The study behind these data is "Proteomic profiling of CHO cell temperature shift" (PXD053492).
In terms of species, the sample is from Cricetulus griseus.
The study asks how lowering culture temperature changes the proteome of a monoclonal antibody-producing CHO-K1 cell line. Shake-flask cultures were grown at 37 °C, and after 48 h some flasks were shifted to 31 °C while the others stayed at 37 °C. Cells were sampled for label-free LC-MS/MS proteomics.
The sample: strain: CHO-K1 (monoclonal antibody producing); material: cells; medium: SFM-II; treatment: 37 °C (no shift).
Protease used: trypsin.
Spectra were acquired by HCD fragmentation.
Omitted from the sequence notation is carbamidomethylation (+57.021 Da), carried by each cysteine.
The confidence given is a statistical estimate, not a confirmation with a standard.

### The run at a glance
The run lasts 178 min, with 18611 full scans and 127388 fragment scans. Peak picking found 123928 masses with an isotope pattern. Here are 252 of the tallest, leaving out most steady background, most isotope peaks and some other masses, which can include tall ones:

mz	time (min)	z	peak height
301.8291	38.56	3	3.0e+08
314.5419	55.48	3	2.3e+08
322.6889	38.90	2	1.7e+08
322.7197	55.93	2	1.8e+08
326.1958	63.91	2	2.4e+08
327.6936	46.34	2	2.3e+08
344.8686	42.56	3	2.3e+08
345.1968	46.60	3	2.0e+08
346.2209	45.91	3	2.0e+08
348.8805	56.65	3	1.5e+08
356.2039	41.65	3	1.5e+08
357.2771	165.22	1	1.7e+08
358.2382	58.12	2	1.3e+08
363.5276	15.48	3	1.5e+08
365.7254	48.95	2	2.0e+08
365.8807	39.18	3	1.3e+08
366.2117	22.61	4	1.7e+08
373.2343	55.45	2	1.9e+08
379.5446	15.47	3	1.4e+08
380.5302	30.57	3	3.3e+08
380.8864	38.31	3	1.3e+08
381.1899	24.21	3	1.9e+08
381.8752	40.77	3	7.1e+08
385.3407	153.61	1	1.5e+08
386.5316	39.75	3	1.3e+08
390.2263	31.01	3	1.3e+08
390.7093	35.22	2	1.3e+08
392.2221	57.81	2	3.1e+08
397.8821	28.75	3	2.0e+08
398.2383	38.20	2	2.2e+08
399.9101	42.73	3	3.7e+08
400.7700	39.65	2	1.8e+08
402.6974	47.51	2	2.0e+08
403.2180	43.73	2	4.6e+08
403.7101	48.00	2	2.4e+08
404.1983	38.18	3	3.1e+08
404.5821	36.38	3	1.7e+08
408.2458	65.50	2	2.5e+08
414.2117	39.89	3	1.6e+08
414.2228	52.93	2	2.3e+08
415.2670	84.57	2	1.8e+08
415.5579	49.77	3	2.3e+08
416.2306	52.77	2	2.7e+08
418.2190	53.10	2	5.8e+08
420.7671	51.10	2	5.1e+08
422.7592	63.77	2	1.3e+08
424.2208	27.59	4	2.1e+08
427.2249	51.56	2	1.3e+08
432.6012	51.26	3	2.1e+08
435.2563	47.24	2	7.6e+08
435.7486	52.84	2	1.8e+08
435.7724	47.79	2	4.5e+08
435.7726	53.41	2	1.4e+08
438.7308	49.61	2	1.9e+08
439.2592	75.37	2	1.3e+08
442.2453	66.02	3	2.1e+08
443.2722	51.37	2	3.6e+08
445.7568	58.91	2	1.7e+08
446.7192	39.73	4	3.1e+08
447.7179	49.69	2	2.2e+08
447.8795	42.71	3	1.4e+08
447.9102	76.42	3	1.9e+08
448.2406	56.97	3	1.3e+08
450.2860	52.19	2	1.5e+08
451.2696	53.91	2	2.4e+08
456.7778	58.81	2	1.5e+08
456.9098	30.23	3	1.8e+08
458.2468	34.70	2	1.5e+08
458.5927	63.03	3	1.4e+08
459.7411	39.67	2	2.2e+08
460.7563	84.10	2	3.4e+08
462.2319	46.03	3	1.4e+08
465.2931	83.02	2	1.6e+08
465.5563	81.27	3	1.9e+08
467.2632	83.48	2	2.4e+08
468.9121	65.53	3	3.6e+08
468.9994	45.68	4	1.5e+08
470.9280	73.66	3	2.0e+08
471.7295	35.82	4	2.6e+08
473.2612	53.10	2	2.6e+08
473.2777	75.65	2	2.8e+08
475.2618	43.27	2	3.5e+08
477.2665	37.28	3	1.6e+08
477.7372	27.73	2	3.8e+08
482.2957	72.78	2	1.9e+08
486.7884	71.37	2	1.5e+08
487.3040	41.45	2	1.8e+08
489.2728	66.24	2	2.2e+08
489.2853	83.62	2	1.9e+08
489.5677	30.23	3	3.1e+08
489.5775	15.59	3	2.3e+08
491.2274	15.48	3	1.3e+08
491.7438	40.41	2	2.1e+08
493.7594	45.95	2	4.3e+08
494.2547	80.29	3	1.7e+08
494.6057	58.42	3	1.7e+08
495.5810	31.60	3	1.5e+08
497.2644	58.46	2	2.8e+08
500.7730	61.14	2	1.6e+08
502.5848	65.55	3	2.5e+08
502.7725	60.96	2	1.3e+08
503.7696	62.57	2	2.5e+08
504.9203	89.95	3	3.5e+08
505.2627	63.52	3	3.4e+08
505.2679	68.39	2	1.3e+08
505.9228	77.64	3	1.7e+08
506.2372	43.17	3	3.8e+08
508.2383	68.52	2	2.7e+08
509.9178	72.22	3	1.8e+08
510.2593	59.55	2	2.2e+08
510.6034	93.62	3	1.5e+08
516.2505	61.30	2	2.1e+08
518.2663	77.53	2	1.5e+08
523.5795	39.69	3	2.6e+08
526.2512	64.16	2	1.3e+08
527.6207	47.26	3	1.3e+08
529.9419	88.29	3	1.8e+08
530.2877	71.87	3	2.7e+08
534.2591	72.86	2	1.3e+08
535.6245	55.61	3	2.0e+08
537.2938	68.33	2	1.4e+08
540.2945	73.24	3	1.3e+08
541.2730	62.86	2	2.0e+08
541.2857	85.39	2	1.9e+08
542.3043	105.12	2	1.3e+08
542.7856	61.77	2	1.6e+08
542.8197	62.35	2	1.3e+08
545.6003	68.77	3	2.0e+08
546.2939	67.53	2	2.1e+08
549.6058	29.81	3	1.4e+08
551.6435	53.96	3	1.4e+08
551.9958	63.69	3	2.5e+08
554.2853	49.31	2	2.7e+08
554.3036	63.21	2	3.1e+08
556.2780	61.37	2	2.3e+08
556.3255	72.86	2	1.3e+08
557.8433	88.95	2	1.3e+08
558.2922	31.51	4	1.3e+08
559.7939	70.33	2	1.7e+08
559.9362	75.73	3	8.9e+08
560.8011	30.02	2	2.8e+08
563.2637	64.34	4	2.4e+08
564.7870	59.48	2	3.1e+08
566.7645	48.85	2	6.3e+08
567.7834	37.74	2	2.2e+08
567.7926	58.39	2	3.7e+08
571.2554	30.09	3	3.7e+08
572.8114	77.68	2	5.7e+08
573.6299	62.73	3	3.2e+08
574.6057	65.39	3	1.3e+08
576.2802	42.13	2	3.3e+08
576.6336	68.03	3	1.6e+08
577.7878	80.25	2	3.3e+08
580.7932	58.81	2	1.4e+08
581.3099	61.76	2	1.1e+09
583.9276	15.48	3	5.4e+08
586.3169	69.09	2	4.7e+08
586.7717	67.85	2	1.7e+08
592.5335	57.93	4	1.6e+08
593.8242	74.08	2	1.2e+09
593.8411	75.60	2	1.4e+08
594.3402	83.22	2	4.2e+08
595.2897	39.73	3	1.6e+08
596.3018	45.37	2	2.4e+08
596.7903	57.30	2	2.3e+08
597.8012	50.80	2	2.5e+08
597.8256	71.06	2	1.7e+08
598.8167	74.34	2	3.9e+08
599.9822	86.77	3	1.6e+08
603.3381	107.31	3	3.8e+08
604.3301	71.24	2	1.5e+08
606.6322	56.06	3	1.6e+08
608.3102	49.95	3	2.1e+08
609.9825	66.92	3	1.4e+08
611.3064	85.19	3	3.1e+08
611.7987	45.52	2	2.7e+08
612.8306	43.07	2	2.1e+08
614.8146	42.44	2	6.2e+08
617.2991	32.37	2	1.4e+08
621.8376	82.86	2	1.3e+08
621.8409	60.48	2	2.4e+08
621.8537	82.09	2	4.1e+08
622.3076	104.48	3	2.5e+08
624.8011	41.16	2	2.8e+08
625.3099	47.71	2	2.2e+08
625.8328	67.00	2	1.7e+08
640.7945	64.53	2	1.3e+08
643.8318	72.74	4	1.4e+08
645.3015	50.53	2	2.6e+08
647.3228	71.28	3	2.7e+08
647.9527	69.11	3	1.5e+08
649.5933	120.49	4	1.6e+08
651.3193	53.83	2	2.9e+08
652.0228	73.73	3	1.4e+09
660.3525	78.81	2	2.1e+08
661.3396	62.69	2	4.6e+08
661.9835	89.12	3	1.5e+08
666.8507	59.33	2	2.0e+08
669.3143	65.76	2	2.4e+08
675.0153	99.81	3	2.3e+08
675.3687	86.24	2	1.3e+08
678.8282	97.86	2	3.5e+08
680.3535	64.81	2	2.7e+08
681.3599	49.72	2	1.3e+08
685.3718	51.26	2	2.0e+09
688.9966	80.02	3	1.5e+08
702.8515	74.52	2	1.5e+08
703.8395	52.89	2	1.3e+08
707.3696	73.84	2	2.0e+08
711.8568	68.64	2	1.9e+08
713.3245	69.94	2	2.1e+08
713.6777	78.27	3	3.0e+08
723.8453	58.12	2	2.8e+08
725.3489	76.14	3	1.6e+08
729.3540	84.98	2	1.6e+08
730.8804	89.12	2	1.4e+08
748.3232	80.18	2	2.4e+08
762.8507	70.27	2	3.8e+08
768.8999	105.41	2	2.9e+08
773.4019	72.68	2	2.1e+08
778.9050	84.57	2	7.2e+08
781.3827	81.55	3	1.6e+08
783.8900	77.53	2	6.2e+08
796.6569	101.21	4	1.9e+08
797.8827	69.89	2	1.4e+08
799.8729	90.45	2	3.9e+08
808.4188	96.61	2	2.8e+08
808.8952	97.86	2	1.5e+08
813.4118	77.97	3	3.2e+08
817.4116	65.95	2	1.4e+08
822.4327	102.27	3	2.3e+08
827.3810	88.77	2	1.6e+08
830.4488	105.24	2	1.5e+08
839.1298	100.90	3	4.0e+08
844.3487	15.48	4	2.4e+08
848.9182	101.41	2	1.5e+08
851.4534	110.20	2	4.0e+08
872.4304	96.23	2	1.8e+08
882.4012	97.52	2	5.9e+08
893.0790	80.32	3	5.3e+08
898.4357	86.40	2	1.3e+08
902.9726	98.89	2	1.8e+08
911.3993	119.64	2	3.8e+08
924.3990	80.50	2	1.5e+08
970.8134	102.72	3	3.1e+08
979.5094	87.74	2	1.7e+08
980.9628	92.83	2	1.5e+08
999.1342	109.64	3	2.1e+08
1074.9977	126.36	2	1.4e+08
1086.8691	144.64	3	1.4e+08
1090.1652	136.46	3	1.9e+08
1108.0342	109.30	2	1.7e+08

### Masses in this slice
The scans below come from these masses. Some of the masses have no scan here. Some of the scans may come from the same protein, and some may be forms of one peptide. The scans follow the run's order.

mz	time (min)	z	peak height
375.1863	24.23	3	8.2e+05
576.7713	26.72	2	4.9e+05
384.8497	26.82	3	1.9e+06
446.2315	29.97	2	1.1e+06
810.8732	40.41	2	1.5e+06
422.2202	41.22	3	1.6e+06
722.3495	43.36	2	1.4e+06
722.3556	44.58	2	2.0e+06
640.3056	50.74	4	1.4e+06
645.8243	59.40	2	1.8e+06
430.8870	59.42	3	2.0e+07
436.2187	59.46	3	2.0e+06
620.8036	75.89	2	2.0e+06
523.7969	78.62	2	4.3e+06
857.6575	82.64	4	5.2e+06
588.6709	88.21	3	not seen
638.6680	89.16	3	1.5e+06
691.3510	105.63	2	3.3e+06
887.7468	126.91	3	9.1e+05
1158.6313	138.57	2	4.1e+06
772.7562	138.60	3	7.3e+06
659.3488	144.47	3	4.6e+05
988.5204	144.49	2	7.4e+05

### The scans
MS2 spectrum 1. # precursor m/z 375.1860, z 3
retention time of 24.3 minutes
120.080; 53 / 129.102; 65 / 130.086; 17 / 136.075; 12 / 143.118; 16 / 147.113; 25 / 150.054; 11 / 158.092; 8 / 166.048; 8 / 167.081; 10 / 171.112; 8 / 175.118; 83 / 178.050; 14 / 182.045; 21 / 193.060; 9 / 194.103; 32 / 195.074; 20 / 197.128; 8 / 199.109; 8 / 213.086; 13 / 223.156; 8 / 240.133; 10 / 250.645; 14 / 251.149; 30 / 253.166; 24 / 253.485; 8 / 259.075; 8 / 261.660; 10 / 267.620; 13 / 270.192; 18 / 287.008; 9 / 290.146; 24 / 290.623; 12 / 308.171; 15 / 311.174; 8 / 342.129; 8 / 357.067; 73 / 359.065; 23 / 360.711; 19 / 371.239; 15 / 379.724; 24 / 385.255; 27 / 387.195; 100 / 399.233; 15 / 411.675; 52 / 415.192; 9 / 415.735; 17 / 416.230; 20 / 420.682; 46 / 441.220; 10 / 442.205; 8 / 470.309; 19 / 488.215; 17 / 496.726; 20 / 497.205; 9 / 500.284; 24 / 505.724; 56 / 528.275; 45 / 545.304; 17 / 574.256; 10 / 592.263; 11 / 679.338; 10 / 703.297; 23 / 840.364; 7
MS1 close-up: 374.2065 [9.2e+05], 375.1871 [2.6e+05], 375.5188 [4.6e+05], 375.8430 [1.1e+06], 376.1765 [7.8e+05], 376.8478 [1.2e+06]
Candidates, best first:
* EIFSM(ox)LDPR - likely
* EIFSM(ox)LPDR - long shot
These differ by one swap of neighbours.
Fragment matches, taking the likeliest candidate:
120.080 → imm. F
158.092 → y1-NH3
175.118 → y1
194.103 → y3++
250.645 → y4++
387.195 → y3
441.220 → y7++
500.284 → y4

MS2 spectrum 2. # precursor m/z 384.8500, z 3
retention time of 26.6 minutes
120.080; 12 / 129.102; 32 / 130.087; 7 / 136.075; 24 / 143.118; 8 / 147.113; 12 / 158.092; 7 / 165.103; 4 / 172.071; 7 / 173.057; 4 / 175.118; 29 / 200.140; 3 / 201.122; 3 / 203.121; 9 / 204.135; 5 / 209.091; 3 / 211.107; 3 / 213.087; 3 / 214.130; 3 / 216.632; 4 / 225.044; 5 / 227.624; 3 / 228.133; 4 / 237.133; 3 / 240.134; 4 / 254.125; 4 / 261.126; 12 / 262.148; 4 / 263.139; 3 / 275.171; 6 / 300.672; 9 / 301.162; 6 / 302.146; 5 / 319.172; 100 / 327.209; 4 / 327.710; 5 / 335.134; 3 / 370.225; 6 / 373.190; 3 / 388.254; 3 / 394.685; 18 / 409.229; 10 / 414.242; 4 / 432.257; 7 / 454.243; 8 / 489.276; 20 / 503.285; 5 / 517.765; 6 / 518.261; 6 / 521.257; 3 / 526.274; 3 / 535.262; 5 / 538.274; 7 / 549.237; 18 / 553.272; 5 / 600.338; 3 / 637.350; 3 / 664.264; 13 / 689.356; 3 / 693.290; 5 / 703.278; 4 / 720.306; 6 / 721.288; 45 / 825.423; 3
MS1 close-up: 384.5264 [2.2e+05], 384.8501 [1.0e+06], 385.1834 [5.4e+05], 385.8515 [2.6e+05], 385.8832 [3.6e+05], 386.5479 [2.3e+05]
Candidates, best first:
* GRGDYDGIGSR - near certain
Fragment matches:
136.075 → imm. Y
158.092 → y1-NH3
173.057 → internal GD
175.118 → y1
214.130 → b2
216.632 → y4++
228.133 → internal GIG
254.125 → b3-NH3
262.148 → y2
301.162 → y3-H2O
302.146 → y3-NH3
319.172 → y3
414.242 → y4-H2O
432.257 → y4
489.276 → y5
549.237 → b5
664.264 → b6
693.290 → a7
703.278 → b7-H2O
721.288 → b7

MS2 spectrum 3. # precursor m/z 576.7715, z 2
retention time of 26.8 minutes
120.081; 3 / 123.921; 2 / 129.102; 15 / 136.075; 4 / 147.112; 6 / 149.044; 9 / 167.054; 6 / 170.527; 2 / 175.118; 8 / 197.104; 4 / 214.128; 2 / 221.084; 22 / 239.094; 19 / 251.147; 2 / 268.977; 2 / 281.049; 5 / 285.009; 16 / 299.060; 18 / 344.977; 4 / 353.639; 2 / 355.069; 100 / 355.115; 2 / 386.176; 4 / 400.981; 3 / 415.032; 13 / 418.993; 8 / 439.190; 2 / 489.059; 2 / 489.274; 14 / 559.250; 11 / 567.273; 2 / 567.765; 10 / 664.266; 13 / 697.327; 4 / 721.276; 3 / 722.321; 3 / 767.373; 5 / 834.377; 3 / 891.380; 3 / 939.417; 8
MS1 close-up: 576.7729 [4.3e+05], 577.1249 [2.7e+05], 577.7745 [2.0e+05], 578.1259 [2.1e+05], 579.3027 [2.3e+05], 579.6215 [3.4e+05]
Same neutral mass as scan 2, in a different charge state and at about the same time. The peaks in common include scan 2's b2, b6, b7, y1 and y5.
Candidates, best first:
* GRGDYDGIGSR - near certain
Fragment matches:
136.075 → imm. Y
175.118 → y1
197.104 → b2-NH3
214.128 → b2
386.176 → b4
489.274 → y5
567.765 → p-H2O++
664.266 → b6
721.276 → b7
767.373 → y7
834.377 → b8
891.380 → b9
939.417 → y9

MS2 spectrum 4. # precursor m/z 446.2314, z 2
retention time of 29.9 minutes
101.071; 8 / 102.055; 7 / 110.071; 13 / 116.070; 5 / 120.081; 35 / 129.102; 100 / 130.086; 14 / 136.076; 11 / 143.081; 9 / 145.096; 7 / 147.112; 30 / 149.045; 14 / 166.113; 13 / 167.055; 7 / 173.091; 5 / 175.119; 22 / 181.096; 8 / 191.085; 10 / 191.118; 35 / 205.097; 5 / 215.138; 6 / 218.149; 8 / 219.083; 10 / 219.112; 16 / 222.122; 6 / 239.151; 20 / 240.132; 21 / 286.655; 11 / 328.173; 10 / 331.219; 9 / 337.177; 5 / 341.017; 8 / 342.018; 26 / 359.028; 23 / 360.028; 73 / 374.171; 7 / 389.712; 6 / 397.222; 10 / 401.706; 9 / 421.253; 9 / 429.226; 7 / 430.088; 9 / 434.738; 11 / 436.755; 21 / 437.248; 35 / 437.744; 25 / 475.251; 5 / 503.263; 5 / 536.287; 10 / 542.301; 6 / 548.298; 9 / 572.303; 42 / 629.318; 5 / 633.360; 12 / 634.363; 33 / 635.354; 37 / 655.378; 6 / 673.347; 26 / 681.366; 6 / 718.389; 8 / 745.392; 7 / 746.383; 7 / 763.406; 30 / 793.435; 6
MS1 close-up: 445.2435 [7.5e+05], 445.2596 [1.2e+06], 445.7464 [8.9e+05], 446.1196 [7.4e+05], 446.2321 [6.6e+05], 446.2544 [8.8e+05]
Candidates, best first:
* AFTPSSGPK - near certain
Fragment matches:
120.081 → imm. F
129.102 → y1-H2O
130.086 → y1-NH3
147.112 → y1
191.118 → a2
219.112 → b2
286.655 → y6++
328.173 → y7-H2O++
337.177 → y7++
401.706 → y8-H2O++
475.251 → y5
572.303 → y6
673.347 → y7

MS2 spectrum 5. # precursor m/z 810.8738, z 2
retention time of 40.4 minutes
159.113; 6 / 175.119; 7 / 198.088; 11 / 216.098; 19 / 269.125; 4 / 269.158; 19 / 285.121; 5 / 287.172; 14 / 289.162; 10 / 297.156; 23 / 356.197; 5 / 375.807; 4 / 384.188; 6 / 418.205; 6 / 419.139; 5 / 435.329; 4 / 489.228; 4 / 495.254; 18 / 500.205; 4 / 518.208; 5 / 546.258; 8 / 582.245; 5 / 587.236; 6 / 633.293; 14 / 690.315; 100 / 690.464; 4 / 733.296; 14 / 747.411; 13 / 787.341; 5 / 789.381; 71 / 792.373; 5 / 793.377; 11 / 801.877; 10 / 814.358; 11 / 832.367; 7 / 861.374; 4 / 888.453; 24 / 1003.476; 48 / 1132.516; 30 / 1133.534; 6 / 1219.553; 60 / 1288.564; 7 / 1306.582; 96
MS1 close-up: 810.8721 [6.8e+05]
Candidates, best first:
* AGSVSSEDVVGSQENR - near certain
Fragment matches:
175.119 → y1
198.088 → b3-H2O
216.098 → b3
289.162 → y2
297.156 → b4-H2O
384.188 → b5-H2O
418.205 → y3
419.139 → internal SSED
489.228 → b6
546.258 → y4
633.293 → y5
690.315 → y6
733.296 → b8
789.381 → y7
801.877 → p-H2O++
814.358 → b9-H2O
832.367 → b9
888.453 → y8
1003.476 → y9
1132.516 → y10
1219.553 → y11
1288.564 → y12-H2O
1306.582 → y12

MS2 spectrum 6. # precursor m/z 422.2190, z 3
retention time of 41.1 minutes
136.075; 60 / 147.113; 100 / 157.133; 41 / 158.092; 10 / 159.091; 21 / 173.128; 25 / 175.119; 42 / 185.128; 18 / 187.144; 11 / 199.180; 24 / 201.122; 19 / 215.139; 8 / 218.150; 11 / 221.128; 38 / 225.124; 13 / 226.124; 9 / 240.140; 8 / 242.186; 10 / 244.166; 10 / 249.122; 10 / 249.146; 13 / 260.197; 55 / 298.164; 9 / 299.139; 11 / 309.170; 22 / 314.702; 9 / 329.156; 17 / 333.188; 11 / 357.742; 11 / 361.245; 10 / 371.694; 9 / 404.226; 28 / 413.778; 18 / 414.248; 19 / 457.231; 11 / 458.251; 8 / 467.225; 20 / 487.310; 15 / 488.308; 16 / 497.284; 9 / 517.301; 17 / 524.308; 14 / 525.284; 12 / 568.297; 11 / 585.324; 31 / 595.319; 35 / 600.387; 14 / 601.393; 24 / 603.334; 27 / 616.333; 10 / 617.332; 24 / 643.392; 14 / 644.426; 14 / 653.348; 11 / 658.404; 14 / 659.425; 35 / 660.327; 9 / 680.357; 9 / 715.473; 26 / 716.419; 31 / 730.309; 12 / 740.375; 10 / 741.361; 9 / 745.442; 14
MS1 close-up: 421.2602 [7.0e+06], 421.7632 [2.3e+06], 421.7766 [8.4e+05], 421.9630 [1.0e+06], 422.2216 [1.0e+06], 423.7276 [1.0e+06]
Candidates, best first:
* DGRPVSEYTIK - very likely
Fragment matches:
136.075 → imm. Y
147.113 → y1
242.186 → y2-H2O
260.197 → y2
329.156 → b3
361.245 → y3
497.284 → a5
524.308 → y4
525.284 → b5
653.348 → y5
740.375 → y6
741.361 → b7

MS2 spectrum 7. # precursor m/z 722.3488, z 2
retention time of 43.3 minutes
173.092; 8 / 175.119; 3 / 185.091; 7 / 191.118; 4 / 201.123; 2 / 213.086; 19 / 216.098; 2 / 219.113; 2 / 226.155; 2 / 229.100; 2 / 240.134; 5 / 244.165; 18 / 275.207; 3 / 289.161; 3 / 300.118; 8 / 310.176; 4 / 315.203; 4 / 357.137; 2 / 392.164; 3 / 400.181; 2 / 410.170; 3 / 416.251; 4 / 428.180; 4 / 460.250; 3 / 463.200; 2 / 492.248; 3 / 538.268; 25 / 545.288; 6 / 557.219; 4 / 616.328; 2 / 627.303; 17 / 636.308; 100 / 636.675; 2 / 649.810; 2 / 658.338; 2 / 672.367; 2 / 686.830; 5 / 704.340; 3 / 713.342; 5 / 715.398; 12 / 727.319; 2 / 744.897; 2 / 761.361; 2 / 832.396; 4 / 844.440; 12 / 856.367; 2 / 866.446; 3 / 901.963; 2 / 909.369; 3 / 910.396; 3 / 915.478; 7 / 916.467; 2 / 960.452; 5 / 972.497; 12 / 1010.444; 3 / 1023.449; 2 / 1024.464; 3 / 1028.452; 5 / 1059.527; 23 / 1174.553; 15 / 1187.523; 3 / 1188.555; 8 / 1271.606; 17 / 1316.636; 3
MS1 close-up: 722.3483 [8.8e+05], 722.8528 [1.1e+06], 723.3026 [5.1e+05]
Candidates, best first:
* ATPDSGAEGIETAPK - near certain
Fragment matches:
173.092 → b2
185.091 → internal PD-CO
213.086 → internal PD
216.098 → internal SGA
226.155 → y2-H2O
244.165 → y2
300.118 → internal PDS
315.203 → y3
357.137 → internal PDSG
416.251 → y4
428.180 → internal PDSGA
545.288 → y5
557.219 → internal PDSGAE
627.303 → y13-H2O++
636.308 → y13++
686.830 → y14++
713.342 → p-H2O++
715.398 → y7
844.440 → y8
915.478 → y9
972.497 → y10
1010.444 → b11-H2O
1028.452 → b11
1059.527 → y11
1174.553 → y12
1271.606 → y13
Likely interfering peptide: KQEVQAWDGEVR/2 at m/z 722.86, with y1 175.119, y4 460.250, y6 761.361, y7 832.396, y8 960.452, y10 1188.555

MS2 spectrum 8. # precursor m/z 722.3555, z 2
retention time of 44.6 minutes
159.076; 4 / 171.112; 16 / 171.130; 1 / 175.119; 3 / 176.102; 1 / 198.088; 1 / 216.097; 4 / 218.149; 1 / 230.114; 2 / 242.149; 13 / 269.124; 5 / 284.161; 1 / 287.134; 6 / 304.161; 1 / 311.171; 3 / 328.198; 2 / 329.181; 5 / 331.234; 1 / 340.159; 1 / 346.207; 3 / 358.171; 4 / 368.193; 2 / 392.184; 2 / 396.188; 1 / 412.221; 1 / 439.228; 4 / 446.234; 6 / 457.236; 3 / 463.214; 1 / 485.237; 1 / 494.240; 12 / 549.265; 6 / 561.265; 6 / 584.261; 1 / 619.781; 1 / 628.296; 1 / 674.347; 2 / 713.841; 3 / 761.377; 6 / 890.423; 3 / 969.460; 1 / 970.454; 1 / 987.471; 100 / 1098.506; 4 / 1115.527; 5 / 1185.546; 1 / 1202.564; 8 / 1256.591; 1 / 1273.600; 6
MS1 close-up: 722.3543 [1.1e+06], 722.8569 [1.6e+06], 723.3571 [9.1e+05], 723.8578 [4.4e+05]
Candidates, best first:
* AVASQPESIDAAER - near certain
Fragment matches:
159.076 → internal AS
171.112 → b2
175.119 → y1
198.088 → internal SQ-H2O
216.097 → internal SQ
242.149 → b3
287.134 → y2-NH3
304.161 → y2
311.171 → b4-H2O
329.181 → b4
358.171 → y3-NH3
439.228 → b5-H2O
446.234 → y4
457.236 → b5
485.237 → y9-H2O++
494.240 → y9++
549.265 → y10-H2O++
561.265 → y5
628.296 → y12-H2O++
674.347 → y6
713.841 → p-NH3++
761.377 → y7
890.423 → y8
969.460 → y9-H2O
970.454 → y9-NH3
987.471 → y9
1098.506 → y10-NH3
1115.527 → y10
1185.546 → y11-NH3
1202.564 → y11
1273.600 → y12

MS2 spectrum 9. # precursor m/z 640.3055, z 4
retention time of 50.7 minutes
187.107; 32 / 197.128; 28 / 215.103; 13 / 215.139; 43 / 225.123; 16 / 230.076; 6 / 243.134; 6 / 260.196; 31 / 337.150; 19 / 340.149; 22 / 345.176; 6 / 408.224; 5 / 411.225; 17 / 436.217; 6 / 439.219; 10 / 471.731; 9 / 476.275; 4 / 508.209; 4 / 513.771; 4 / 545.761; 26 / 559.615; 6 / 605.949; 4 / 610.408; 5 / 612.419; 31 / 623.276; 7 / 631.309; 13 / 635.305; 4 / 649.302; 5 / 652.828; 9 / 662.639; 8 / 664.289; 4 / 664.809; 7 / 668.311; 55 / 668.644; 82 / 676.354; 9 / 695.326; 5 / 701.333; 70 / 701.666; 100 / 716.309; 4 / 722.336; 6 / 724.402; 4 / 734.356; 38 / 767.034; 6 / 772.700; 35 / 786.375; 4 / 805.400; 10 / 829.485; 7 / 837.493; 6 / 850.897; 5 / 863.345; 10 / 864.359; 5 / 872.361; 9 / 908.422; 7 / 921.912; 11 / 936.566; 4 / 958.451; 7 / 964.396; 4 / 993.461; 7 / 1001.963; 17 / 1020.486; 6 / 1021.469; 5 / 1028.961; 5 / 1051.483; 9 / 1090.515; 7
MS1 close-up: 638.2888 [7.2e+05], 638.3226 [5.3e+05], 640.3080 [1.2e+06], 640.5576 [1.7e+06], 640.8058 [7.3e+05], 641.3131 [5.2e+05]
Candidates, best first:
* ELDVVSTNEKDKEEHEAESEIK - near certain
Fragment matches:
187.107 → internal VS
215.103 → internal DV
215.139 → a2
225.123 → b2-H2O
243.134 → b2
260.196 → y2
340.149 → b3-H2O
439.219 → b4-H2O
471.731 → y8++
476.275 → y4
664.809 → y11++
668.311 → y17+++
668.644 → y17+++ isotope
676.354 → y6
701.333 → y18+++
701.666 → y18+++ isotope
722.336 → y12++
734.356 → y19+++
772.700 → y20+++
786.375 → y13++
805.400 → y7
850.897 → y14++
958.451 → y16++
993.461 → y17-NH3++
1001.963 → y17++
1051.483 → y18++

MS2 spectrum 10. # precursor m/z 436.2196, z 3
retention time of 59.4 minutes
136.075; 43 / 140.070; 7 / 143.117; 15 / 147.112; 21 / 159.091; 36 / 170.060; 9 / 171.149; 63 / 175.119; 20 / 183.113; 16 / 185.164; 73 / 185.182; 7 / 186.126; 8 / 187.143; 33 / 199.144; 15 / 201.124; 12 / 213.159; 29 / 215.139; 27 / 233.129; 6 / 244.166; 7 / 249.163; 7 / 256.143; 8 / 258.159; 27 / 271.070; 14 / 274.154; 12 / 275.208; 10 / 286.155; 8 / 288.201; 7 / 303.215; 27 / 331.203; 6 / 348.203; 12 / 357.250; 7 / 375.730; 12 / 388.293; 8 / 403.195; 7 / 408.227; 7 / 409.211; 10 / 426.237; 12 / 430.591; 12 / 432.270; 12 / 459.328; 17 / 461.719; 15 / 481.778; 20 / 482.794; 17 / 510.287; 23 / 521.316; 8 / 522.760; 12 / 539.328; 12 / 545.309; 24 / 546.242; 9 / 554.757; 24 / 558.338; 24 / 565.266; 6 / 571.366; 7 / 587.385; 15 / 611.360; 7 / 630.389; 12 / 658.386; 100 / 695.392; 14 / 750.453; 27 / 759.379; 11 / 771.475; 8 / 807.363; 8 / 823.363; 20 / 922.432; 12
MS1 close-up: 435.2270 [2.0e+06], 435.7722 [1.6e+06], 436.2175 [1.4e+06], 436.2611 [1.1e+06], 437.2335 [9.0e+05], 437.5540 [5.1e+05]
Candidates, best first:
* VVWVEEM(ox)DKR - near certain
Fragment matches:
159.091 → imm. W
171.149 → a2
175.119 → y1
199.144 → b2
303.215 → y2
403.195 → y9+++
461.719 → y7++
522.760 → y8-CH4SO++
546.242 → y8-NH3++
554.757 → y8++
823.363 → y6
922.432 → y7
Likely interfering peptide: QTLTIYQALKK/3 at m/z 436.26, with y1 147.112, y2 275.208, y3 388.293, y4 459.328, y5 587.385, y6 750.453

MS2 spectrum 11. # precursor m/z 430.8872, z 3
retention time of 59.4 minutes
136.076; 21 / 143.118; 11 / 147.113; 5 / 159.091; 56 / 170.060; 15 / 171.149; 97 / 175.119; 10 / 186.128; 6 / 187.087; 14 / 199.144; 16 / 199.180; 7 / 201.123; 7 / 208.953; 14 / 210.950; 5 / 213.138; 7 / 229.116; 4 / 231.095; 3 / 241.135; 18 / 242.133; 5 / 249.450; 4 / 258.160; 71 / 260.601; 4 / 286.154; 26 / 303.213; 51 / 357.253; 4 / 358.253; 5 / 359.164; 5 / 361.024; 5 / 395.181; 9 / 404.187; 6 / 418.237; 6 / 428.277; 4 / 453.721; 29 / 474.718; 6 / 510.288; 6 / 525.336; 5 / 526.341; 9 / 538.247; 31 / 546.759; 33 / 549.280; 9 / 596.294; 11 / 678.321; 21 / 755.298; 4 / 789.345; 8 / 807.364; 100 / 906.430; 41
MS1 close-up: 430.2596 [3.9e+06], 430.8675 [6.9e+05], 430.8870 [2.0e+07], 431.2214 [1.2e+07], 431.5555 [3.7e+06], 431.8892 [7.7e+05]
Relative to scan 10, the neutral mass is about 16.00 Da lighter. The peaks in common include that scan's b2, y1 and y2. Shifted by that mass, divided by the ion's charge: that scan's y6 to 807.364, y7 to 906.430, y7++ to 453.721, y8++ to 546.759.
Candidates, best first:
* VVWVEEMDKR - near certain
Fragment matches:
159.091 → imm. W
171.149 → a2
175.119 → y1
199.144 → b2
201.123 → internal VE-CO
229.116 → internal VE
258.160 → internal VW-CO
286.154 → internal VW
303.213 → y2
395.181 → y6-H2O++
404.187 → y6++
418.237 → y3
453.721 → y7++
538.247 → y8-NH3++
546.759 → y8++
549.280 → y4
596.294 → y9++
678.321 → y5
807.364 → y6
906.430 → y7

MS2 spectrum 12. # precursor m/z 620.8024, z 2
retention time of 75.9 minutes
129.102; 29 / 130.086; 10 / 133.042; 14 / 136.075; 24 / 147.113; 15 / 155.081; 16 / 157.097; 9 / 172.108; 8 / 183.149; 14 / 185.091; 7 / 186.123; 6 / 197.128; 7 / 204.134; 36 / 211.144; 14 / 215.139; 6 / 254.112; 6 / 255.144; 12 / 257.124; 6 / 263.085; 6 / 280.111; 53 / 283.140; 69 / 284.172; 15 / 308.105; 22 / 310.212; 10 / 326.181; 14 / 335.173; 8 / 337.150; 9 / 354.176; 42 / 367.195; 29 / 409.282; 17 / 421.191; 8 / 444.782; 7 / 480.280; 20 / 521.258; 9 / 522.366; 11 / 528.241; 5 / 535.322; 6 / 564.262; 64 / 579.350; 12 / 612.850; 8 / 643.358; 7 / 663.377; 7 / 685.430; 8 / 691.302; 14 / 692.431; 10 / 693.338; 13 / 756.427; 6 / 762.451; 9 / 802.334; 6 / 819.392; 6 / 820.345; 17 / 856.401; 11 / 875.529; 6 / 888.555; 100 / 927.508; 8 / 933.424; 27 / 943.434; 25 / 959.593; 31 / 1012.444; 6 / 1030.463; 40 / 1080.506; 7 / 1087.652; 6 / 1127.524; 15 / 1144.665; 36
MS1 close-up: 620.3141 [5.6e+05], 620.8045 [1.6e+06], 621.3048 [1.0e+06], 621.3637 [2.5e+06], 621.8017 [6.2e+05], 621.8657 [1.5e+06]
Candidates, best first:
* LPSSYATWMGK - near certain
Fragment matches:
129.102 → y1-H2O
130.086 → y1-NH3
136.075 → imm. Y
147.113 → y1
183.149 → a2
186.123 → y2-H2O
204.134 → y2
211.144 → b2
335.173 → y3
367.195 → b4-H2O
521.258 → y4
564.262 → y10++
693.338 → y6
856.401 → y7
943.434 → y8
1030.463 → y9
1127.524 → y10

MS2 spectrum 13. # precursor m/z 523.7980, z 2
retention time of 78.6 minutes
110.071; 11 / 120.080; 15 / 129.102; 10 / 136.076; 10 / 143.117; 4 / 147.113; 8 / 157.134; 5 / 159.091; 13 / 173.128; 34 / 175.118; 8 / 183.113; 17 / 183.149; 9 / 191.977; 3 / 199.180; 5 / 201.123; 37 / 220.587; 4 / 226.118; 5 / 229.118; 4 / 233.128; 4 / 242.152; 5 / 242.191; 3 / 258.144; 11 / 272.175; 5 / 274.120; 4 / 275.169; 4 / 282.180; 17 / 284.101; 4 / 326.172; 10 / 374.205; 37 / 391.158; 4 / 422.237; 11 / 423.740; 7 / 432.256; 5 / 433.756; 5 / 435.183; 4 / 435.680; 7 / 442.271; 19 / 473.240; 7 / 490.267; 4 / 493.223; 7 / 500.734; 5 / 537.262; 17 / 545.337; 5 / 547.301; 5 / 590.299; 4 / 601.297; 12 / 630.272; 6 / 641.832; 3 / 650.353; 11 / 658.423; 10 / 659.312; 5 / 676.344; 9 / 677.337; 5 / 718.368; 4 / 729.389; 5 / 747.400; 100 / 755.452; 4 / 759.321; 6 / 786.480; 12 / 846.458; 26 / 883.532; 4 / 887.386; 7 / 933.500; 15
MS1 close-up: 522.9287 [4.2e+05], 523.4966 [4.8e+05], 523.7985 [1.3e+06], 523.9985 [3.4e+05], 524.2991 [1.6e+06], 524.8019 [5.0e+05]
Candidates, best first:
* ISVPIDFQK - near certain
Fragment matches:
120.080 → imm. F
129.102 → y1-H2O
147.113 → y1
173.128 → a2
183.113 → b2-H2O
201.123 → b2
229.118 → internal ID
258.144 → y2-NH3
275.169 → y2
282.180 → b3-H2O
326.172 → internal PID
374.205 → y6++
391.158 → internal DFQ
422.237 → y3
423.740 → y7++
473.240 → internal PIDF
537.262 → y4
601.297 → internal PIDFQ
650.353 → y5
729.389 → y6-H2O
747.400 → y6
846.458 → y7
933.500 → y8
Likely interfering peptide: YPQLLSGIR/2 at m/z 523.80, with y1 175.118, y4 432.256, y5 545.337, y6 658.423, y7 786.480, y8 883.532

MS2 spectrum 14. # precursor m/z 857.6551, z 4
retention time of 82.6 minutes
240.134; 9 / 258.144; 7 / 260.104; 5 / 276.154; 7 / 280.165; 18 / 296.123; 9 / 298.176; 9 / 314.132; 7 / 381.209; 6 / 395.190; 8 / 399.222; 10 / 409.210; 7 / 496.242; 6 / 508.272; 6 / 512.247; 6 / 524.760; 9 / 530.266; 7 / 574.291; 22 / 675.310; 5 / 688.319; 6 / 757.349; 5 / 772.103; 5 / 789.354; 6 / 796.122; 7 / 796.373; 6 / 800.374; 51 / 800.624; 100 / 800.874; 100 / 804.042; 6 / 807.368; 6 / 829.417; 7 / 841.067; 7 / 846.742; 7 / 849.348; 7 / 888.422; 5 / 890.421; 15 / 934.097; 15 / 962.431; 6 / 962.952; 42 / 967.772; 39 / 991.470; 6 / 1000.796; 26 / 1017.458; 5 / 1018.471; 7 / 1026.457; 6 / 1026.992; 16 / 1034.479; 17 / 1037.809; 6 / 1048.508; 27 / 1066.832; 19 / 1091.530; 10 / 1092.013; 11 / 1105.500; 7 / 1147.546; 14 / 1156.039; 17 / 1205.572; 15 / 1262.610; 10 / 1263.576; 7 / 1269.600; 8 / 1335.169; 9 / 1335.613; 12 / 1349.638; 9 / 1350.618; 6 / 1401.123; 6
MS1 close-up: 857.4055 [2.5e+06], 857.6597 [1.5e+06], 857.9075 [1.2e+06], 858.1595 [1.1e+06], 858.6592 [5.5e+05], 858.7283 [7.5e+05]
Candidates, best first:
* IDPTVTMMQVEEKPDVTYSDVGGCKEQIEK as its M+1 isotope - likely
* IDPTVTMMQ(deam)VEEKPDVTYSDVGGCKEQIEK - long shot
A deamidated peptide is hard to tell from a heavier isotope of the unmodified one.
Fragment matches, taking the likeliest candidate:
258.144 → y2-H2O
260.104 → internal MQ
276.154 → y2
296.123 → internal DPT-H2O
298.176 → a3
314.132 → internal DPT
399.222 → internal PTVT
409.210 → b4-H2O
496.242 → y8++
508.272 → b5-H2O
524.760 → y9++
530.266 → internal PTVTM
574.291 → y10++
675.310 → y12++
800.374 → y28++++
800.624 → y28++++ isotope
800.874 → y28++++ 2nd isotope
804.042 → y21+++
807.368 → y14++
846.742 → y22+++
890.421 → y23+++
934.097 → y24+++
962.952 → y17++
967.772 → y25+++
991.470 → y8
1000.796 → y26+++
1017.458 → b9
1018.471 → y18-NH3++
1026.992 → y18++
1034.479 → y27+++
1048.508 → y9
1066.832 → y28+++
1091.530 → y19++
1147.546 → y20-NH3++
1156.039 → y20++
1205.572 → y21++
1262.610 → y11
1269.600 → y22++
1349.638 → y12

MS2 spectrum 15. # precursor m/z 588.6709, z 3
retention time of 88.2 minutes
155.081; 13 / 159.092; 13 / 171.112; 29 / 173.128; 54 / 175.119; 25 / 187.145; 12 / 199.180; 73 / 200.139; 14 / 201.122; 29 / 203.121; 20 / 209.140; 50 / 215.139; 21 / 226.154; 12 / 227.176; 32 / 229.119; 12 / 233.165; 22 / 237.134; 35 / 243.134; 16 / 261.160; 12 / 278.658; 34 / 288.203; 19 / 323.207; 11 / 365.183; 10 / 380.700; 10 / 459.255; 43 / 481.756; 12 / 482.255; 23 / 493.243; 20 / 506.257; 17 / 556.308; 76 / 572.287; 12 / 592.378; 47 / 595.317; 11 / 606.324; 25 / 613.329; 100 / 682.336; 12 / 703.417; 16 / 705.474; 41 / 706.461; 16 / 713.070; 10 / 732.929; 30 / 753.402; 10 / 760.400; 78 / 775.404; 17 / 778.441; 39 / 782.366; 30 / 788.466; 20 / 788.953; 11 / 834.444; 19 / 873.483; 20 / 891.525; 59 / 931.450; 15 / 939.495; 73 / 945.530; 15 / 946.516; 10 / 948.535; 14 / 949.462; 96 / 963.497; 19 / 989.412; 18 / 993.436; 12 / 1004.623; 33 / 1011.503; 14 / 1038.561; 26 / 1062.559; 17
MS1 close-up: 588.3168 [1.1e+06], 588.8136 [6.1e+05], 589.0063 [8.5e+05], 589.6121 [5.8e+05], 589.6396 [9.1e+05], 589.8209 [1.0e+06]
Candidates, best first:
* GIEPPKGVLLFGPPGTGK - very likely
Fragment matches:
171.112 → b2
278.658 → y6++
323.207 → internal PPK
380.700 → y8++
459.255 → y5
556.308 → y6
592.378 → internal PPKGVL
595.317 → y7-H2O
613.329 → y7
732.929 → y15++
760.400 → y8
778.441 → b8
873.483 → y9
891.525 → b9
1004.623 → b10

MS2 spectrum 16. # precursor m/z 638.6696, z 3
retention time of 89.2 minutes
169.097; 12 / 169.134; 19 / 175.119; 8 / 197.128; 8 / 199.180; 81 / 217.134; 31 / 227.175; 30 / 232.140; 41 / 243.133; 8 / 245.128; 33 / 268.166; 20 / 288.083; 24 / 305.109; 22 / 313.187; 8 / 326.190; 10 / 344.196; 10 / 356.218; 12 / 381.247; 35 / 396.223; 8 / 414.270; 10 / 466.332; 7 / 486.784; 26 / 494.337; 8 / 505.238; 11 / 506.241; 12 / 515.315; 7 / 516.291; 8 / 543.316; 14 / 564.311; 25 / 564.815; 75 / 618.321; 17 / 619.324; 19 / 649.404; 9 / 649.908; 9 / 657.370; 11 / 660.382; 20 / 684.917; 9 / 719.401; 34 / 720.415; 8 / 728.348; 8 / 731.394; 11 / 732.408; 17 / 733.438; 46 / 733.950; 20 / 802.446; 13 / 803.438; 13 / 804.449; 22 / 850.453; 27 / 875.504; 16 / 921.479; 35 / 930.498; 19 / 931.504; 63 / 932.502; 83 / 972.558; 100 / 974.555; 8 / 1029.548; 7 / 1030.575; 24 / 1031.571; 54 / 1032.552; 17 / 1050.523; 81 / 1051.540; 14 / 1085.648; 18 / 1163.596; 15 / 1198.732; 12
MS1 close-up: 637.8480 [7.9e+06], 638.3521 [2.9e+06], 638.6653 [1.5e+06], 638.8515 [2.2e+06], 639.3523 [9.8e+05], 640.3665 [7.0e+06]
Candidates, best first:
* DGDCPAVIIPSKPLFQR as its M+1 isotope - near certain
Fragment matches:
175.119 → y1
268.166 → internal PAV
288.083 → b3
313.187 → internal PSK
381.247 → internal PAVI
486.784 → y8++
494.337 → internal PAVII
649.404 → y11++
649.908 → y11++ isotope
660.382 → y5
684.917 → y12++
733.438 → y13++
804.449 → y14-H2O++
875.504 → y7
972.558 → y8
1085.648 → y9
1198.732 → y10

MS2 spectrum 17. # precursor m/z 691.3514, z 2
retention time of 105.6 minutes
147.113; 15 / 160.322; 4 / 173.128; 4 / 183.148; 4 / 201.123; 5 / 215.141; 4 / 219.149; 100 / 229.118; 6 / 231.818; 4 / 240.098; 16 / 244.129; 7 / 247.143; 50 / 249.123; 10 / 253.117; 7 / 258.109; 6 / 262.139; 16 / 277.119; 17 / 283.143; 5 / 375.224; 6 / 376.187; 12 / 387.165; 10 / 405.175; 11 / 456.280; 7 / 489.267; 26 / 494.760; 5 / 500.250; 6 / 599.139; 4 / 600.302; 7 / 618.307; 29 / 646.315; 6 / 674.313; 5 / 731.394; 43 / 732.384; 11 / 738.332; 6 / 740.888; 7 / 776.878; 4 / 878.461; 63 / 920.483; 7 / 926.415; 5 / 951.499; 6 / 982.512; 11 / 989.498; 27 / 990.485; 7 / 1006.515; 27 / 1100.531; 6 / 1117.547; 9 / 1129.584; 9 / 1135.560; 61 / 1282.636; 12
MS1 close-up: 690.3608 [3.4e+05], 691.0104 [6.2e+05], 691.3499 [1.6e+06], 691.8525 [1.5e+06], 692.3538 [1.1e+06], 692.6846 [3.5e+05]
Candidates, best first:
* VFEQFLENLDK - near certain
Fragment matches:
147.113 → y1
201.123 → internal LD-CO
219.149 → a2
229.118 → internal LD
240.098 → internal EQ-H2O
244.129 → y2-H2O
247.143 → b2
249.123 → internal FE-CO
258.109 → internal EQ
262.139 → y2
277.119 → internal FE
375.224 → y3
376.187 → b3
387.165 → internal FEQ-H2O
405.175 → internal FEQ
489.267 → y4
494.760 → y8-H2O++
600.302 → y5-H2O
618.307 → y5
731.394 → y6
878.461 → y7
989.498 → y8-NH3
1006.515 → y8
1117.547 → y9-H2O
1135.560 → y9
1282.636 → y10

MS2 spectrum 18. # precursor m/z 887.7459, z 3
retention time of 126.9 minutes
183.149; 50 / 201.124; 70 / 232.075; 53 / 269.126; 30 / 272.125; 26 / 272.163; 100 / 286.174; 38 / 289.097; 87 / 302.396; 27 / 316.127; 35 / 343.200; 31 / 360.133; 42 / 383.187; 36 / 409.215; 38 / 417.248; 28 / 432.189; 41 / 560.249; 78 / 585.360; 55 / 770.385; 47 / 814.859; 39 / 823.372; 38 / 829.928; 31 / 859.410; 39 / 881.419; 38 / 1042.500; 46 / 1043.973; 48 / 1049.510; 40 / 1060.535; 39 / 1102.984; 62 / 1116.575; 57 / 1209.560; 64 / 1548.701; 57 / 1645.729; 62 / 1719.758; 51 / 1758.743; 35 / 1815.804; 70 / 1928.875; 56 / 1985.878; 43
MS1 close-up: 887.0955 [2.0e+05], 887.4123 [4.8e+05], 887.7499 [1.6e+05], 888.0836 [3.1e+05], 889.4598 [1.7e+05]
Candidates, best first:
* SLACQPISFSGFGAEHDDLGDLGLGP as its M+1 isotope - very likely
Fragment matches:
201.124 → b2
272.163 → b3
286.174 → y3
343.200 → y4
360.133 → internal ACQ
432.189 → b4
560.249 → b5
770.385 → b7
881.419 → p-H2O+++
1102.984 → b21++

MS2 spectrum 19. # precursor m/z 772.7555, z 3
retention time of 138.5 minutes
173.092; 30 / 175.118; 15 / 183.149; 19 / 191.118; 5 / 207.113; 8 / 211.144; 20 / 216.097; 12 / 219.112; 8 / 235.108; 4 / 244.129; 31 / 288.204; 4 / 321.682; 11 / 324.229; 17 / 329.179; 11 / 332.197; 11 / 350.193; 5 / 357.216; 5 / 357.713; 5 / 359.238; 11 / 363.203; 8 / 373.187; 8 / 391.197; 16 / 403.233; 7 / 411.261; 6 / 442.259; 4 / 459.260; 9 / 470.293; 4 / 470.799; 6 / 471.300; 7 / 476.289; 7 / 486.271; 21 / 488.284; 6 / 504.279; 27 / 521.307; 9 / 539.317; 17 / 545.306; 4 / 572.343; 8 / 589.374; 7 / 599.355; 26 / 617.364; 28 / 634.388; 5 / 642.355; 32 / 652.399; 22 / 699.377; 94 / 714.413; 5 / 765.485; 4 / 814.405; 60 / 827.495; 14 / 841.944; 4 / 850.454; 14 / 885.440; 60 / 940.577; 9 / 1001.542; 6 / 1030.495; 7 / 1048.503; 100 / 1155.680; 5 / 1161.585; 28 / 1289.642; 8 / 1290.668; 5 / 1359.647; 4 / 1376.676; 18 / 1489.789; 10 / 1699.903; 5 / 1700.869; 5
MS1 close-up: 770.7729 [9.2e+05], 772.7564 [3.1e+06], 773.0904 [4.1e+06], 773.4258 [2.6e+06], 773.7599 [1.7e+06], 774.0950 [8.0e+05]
Candidates, best first:
* TAAFLLPILSQIYADGPGEALR - near certain
Fragment matches:
173.092 → b2
175.118 → y1
183.149 → internal LP-CO
191.118 → internal AF-CO
207.113 → internal YA-CO
211.144 → internal LP
216.097 → internal SQ
219.112 → internal AF
235.108 → internal YA
244.129 → b3
288.204 → y2
321.682 → y6++
324.229 → internal LLP
329.179 → internal LSQ
332.197 → internal AFL
350.193 → y7++
359.238 → y3
363.203 → a4
373.187 → b4-H2O
391.197 → b4
403.233 → internal AAFL
411.261 → internal PILS
476.289 → a5
486.271 → b5-H2O
488.284 → y4
504.279 → b5
539.317 → internal PILSQ
545.306 → y5
589.374 → a6
599.355 → b6-H2O
617.364 → b6
642.355 → y6
652.399 → internal PILSQI
699.377 → y7
714.413 → b7
814.405 → y8
827.495 → b8
841.944 → y16-NH3++
850.454 → y16++
885.440 → y9
940.577 → b9
1030.495 → y10-H2O
1048.503 → y10
1155.680 → b11
1161.585 → y11
1289.642 → y12
1359.647 → y13-NH3
1376.676 → y13
1699.903 → y16

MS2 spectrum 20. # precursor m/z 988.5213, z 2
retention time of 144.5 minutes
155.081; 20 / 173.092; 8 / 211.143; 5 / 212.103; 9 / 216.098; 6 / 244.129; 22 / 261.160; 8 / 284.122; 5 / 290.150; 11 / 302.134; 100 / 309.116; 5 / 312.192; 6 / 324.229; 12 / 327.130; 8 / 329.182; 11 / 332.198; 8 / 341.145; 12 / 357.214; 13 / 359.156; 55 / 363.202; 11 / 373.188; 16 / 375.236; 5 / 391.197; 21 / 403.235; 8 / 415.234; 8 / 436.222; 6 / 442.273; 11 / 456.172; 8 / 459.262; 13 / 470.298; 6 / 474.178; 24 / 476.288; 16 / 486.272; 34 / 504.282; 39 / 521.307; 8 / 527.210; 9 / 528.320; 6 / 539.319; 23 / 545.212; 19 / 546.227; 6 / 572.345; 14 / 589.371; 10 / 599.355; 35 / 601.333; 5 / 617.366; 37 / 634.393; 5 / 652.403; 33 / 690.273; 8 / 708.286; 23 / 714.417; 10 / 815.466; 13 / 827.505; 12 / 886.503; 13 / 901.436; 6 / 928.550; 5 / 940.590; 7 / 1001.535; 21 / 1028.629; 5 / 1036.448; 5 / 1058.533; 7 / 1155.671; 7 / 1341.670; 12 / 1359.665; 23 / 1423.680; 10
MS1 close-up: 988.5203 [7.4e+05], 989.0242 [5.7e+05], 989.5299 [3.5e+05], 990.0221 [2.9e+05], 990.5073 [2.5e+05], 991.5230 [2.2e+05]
Relative to scan 19, the neutral mass is about 340.22 Da lighter. Shared peaks include scan 19's b3, b4, b5, b6, b7, b8, b9 and b11. Moved by the same mass: that scan's y6 to 302.134 (y3 here), y7 to 359.156 (y4 here), y8 to 474.178 (y5 here), y9 to 545.212 (y6 here), y10 to 708.286 (y7 here).
Candidates, best first:
* TAAFLLPILSQIYADGPGE - near certain
Fragment matches:
155.081 → b2-H2O
173.092 → b2
211.143 → internal LP
212.103 → internal GPG
216.098 → internal SQ
244.129 → b3
261.160 → internal FL
284.122 → y3-H2O
290.150 → internal AAF
302.134 → y3
324.229 → internal LLP
327.130 → internal DGPG
329.182 → internal LSQ
332.198 → internal AFL
341.145 → y4-H2O
359.156 → y4
363.202 → a4
373.188 → b4-H2O
391.197 → b4
403.235 → internal AAFL
456.172 → y5-H2O
474.178 → y5
476.288 → a5
486.272 → b5-H2O
504.282 → b5
527.210 → y6-H2O
539.319 → internal PILSQ
545.212 → y6
589.371 → a6
599.355 → b6-H2O
617.366 → b6
652.403 → internal PILSQI
690.273 → y7-H2O
708.286 → y7
714.417 → b7
827.505 → b8
940.590 → b9
1036.448 → y10
1155.671 → b11
1341.670 → y13-H2O
1359.665 → y13

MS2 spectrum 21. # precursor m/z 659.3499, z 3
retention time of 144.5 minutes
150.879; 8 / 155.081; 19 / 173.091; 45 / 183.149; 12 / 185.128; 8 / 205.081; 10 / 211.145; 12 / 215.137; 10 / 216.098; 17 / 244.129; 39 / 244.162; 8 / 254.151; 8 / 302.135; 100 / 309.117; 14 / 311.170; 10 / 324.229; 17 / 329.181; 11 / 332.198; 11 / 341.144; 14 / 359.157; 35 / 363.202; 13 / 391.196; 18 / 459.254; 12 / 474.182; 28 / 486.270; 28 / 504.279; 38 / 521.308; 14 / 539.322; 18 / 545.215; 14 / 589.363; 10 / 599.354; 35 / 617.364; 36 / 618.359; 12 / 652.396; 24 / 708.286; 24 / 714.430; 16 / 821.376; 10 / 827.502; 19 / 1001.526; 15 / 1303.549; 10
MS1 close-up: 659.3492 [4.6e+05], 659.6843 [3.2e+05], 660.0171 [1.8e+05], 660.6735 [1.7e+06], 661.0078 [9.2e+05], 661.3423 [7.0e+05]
Same neutral mass as scan 20, at another charge and at about the same time. The peaks in common include scan 20's b6, b7, b8, y3, y4, y5, y6 and y7.
Candidates, best first:
* TAAFLLPILSQIYADGPGE - near certain
Fragment matches:
155.081 → b2-H2O
173.091 → b2
183.149 → internal LP-CO
205.081 → y2
211.145 → internal LP
216.098 → internal SQ
244.129 → b3
302.135 → y3
311.170 → internal LSQ-H2O
324.229 → internal LLP
329.181 → internal LSQ
332.198 → internal AFL
341.144 → y4-H2O
359.157 → y4
363.202 → a4
391.196 → b4
474.182 → y5
486.270 → b5-H2O
504.279 → b5
539.322 → internal PILSQ
545.215 → y6
599.354 → b6-H2O
617.364 → b6
708.286 → y7
714.430 → b7
821.376 → y8
827.502 → b8

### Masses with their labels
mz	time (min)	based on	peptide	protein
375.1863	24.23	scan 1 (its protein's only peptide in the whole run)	EIFSM(ox)LDPR (uncertain)	Uncharacterized protein (G3IPP5), if the peptide is right (rests on one peptide)
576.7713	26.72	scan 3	GRGDYDGIGSR	Ddx3x
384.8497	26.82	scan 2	GRGDYDGIGSR	Ddx3x
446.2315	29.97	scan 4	AFTPSSGPK	Pepd
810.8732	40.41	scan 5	AGSVSSEDVVGSQENR	Biorientation of chromosomes in cell division protein 1 (A0A061IIC1)
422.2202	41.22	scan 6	DGRPVSEYTIK	Biorientation of chromosomes in cell division protein 1 (A0A061IIC1)
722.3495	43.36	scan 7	ATPDSGAEGIETAPK	Biorientation of chromosomes in cell division protein 1 (A0A061IIC1)
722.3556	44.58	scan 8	AVASQPESIDAAER	Pank4
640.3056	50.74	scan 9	ELDVVSTNEKDKEEHEAESEIK	Prim1
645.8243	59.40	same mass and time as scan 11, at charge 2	VVWVEEMDKR	Ddx3x
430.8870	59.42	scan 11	VVWVEEMDKR	Ddx3x
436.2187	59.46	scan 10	VVWVEEM(ox)DKR	Ddx3x
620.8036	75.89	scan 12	LPSSYATWMGK	Pepd
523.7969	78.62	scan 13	ISVPIDFQK	Prim1
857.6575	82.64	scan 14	IDPTVTMMQVEEKPDVTYSDVGGCKEQIEK as its M+1 isotope (uncertain)	Psmc2
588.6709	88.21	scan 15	GIEPPKGVLLFGPPGTGK	Psmc2
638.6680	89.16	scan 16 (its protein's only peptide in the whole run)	DGDCPAVIIPSKPLFQR as its M+1 isotope	Slc44a2 (rests on one peptide)
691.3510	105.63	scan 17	VFEQFLENLDK	Prim1
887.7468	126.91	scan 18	SLACQPISFSGFGAEHDDLGDLGLGP as its M+1 isotope	Pold2
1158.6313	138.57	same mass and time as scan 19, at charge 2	TAAFLLPILSQIYADGPGEALR	Ddx3x
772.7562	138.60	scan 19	TAAFLLPILSQIYADGPGEALR	Ddx3x
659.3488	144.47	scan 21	TAAFLLPILSQIYADGPGE	Ddx3x
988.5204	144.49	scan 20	TAAFLLPILSQIYADGPGE	Ddx3x

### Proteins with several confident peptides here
- Scans 2, 3, 10, 11, 19, 20 and 21: 4 peptides of RNA helicase (Ddx3x, G3GSH5). These scans cover residues 100-110, 231-252 and 419-428 of its 662 residues.
- Scans 4 and 12: 2 peptides of Xaa-Pro dipeptidase (Pepd, A0A9J7GL37). These scans cover residues 104-114 and 489-497 of its 501 residues.
- Scans 5, 6 and 7: 3 peptides of Biorientation of chromosomes in cell division protein 1 (H671_1g2864, A0A061IIC1). These scans cover residues 277-291, 816-826 and 1691-1706 of its 3067 residues.
- Scans 9, 13 and 17: 3 peptides of DNA primase (Prim1, G3HRM7). These scans cover residues 329-337, 355-376 and 393-403 of its 419 residues.
- Scans 14 and 15: 2 peptides of 26S proteasome regulatory subunit 7 (Psmc2, A0A8C2MQN7). These scans cover residues 157-186 and 205-222 of its 433 residues.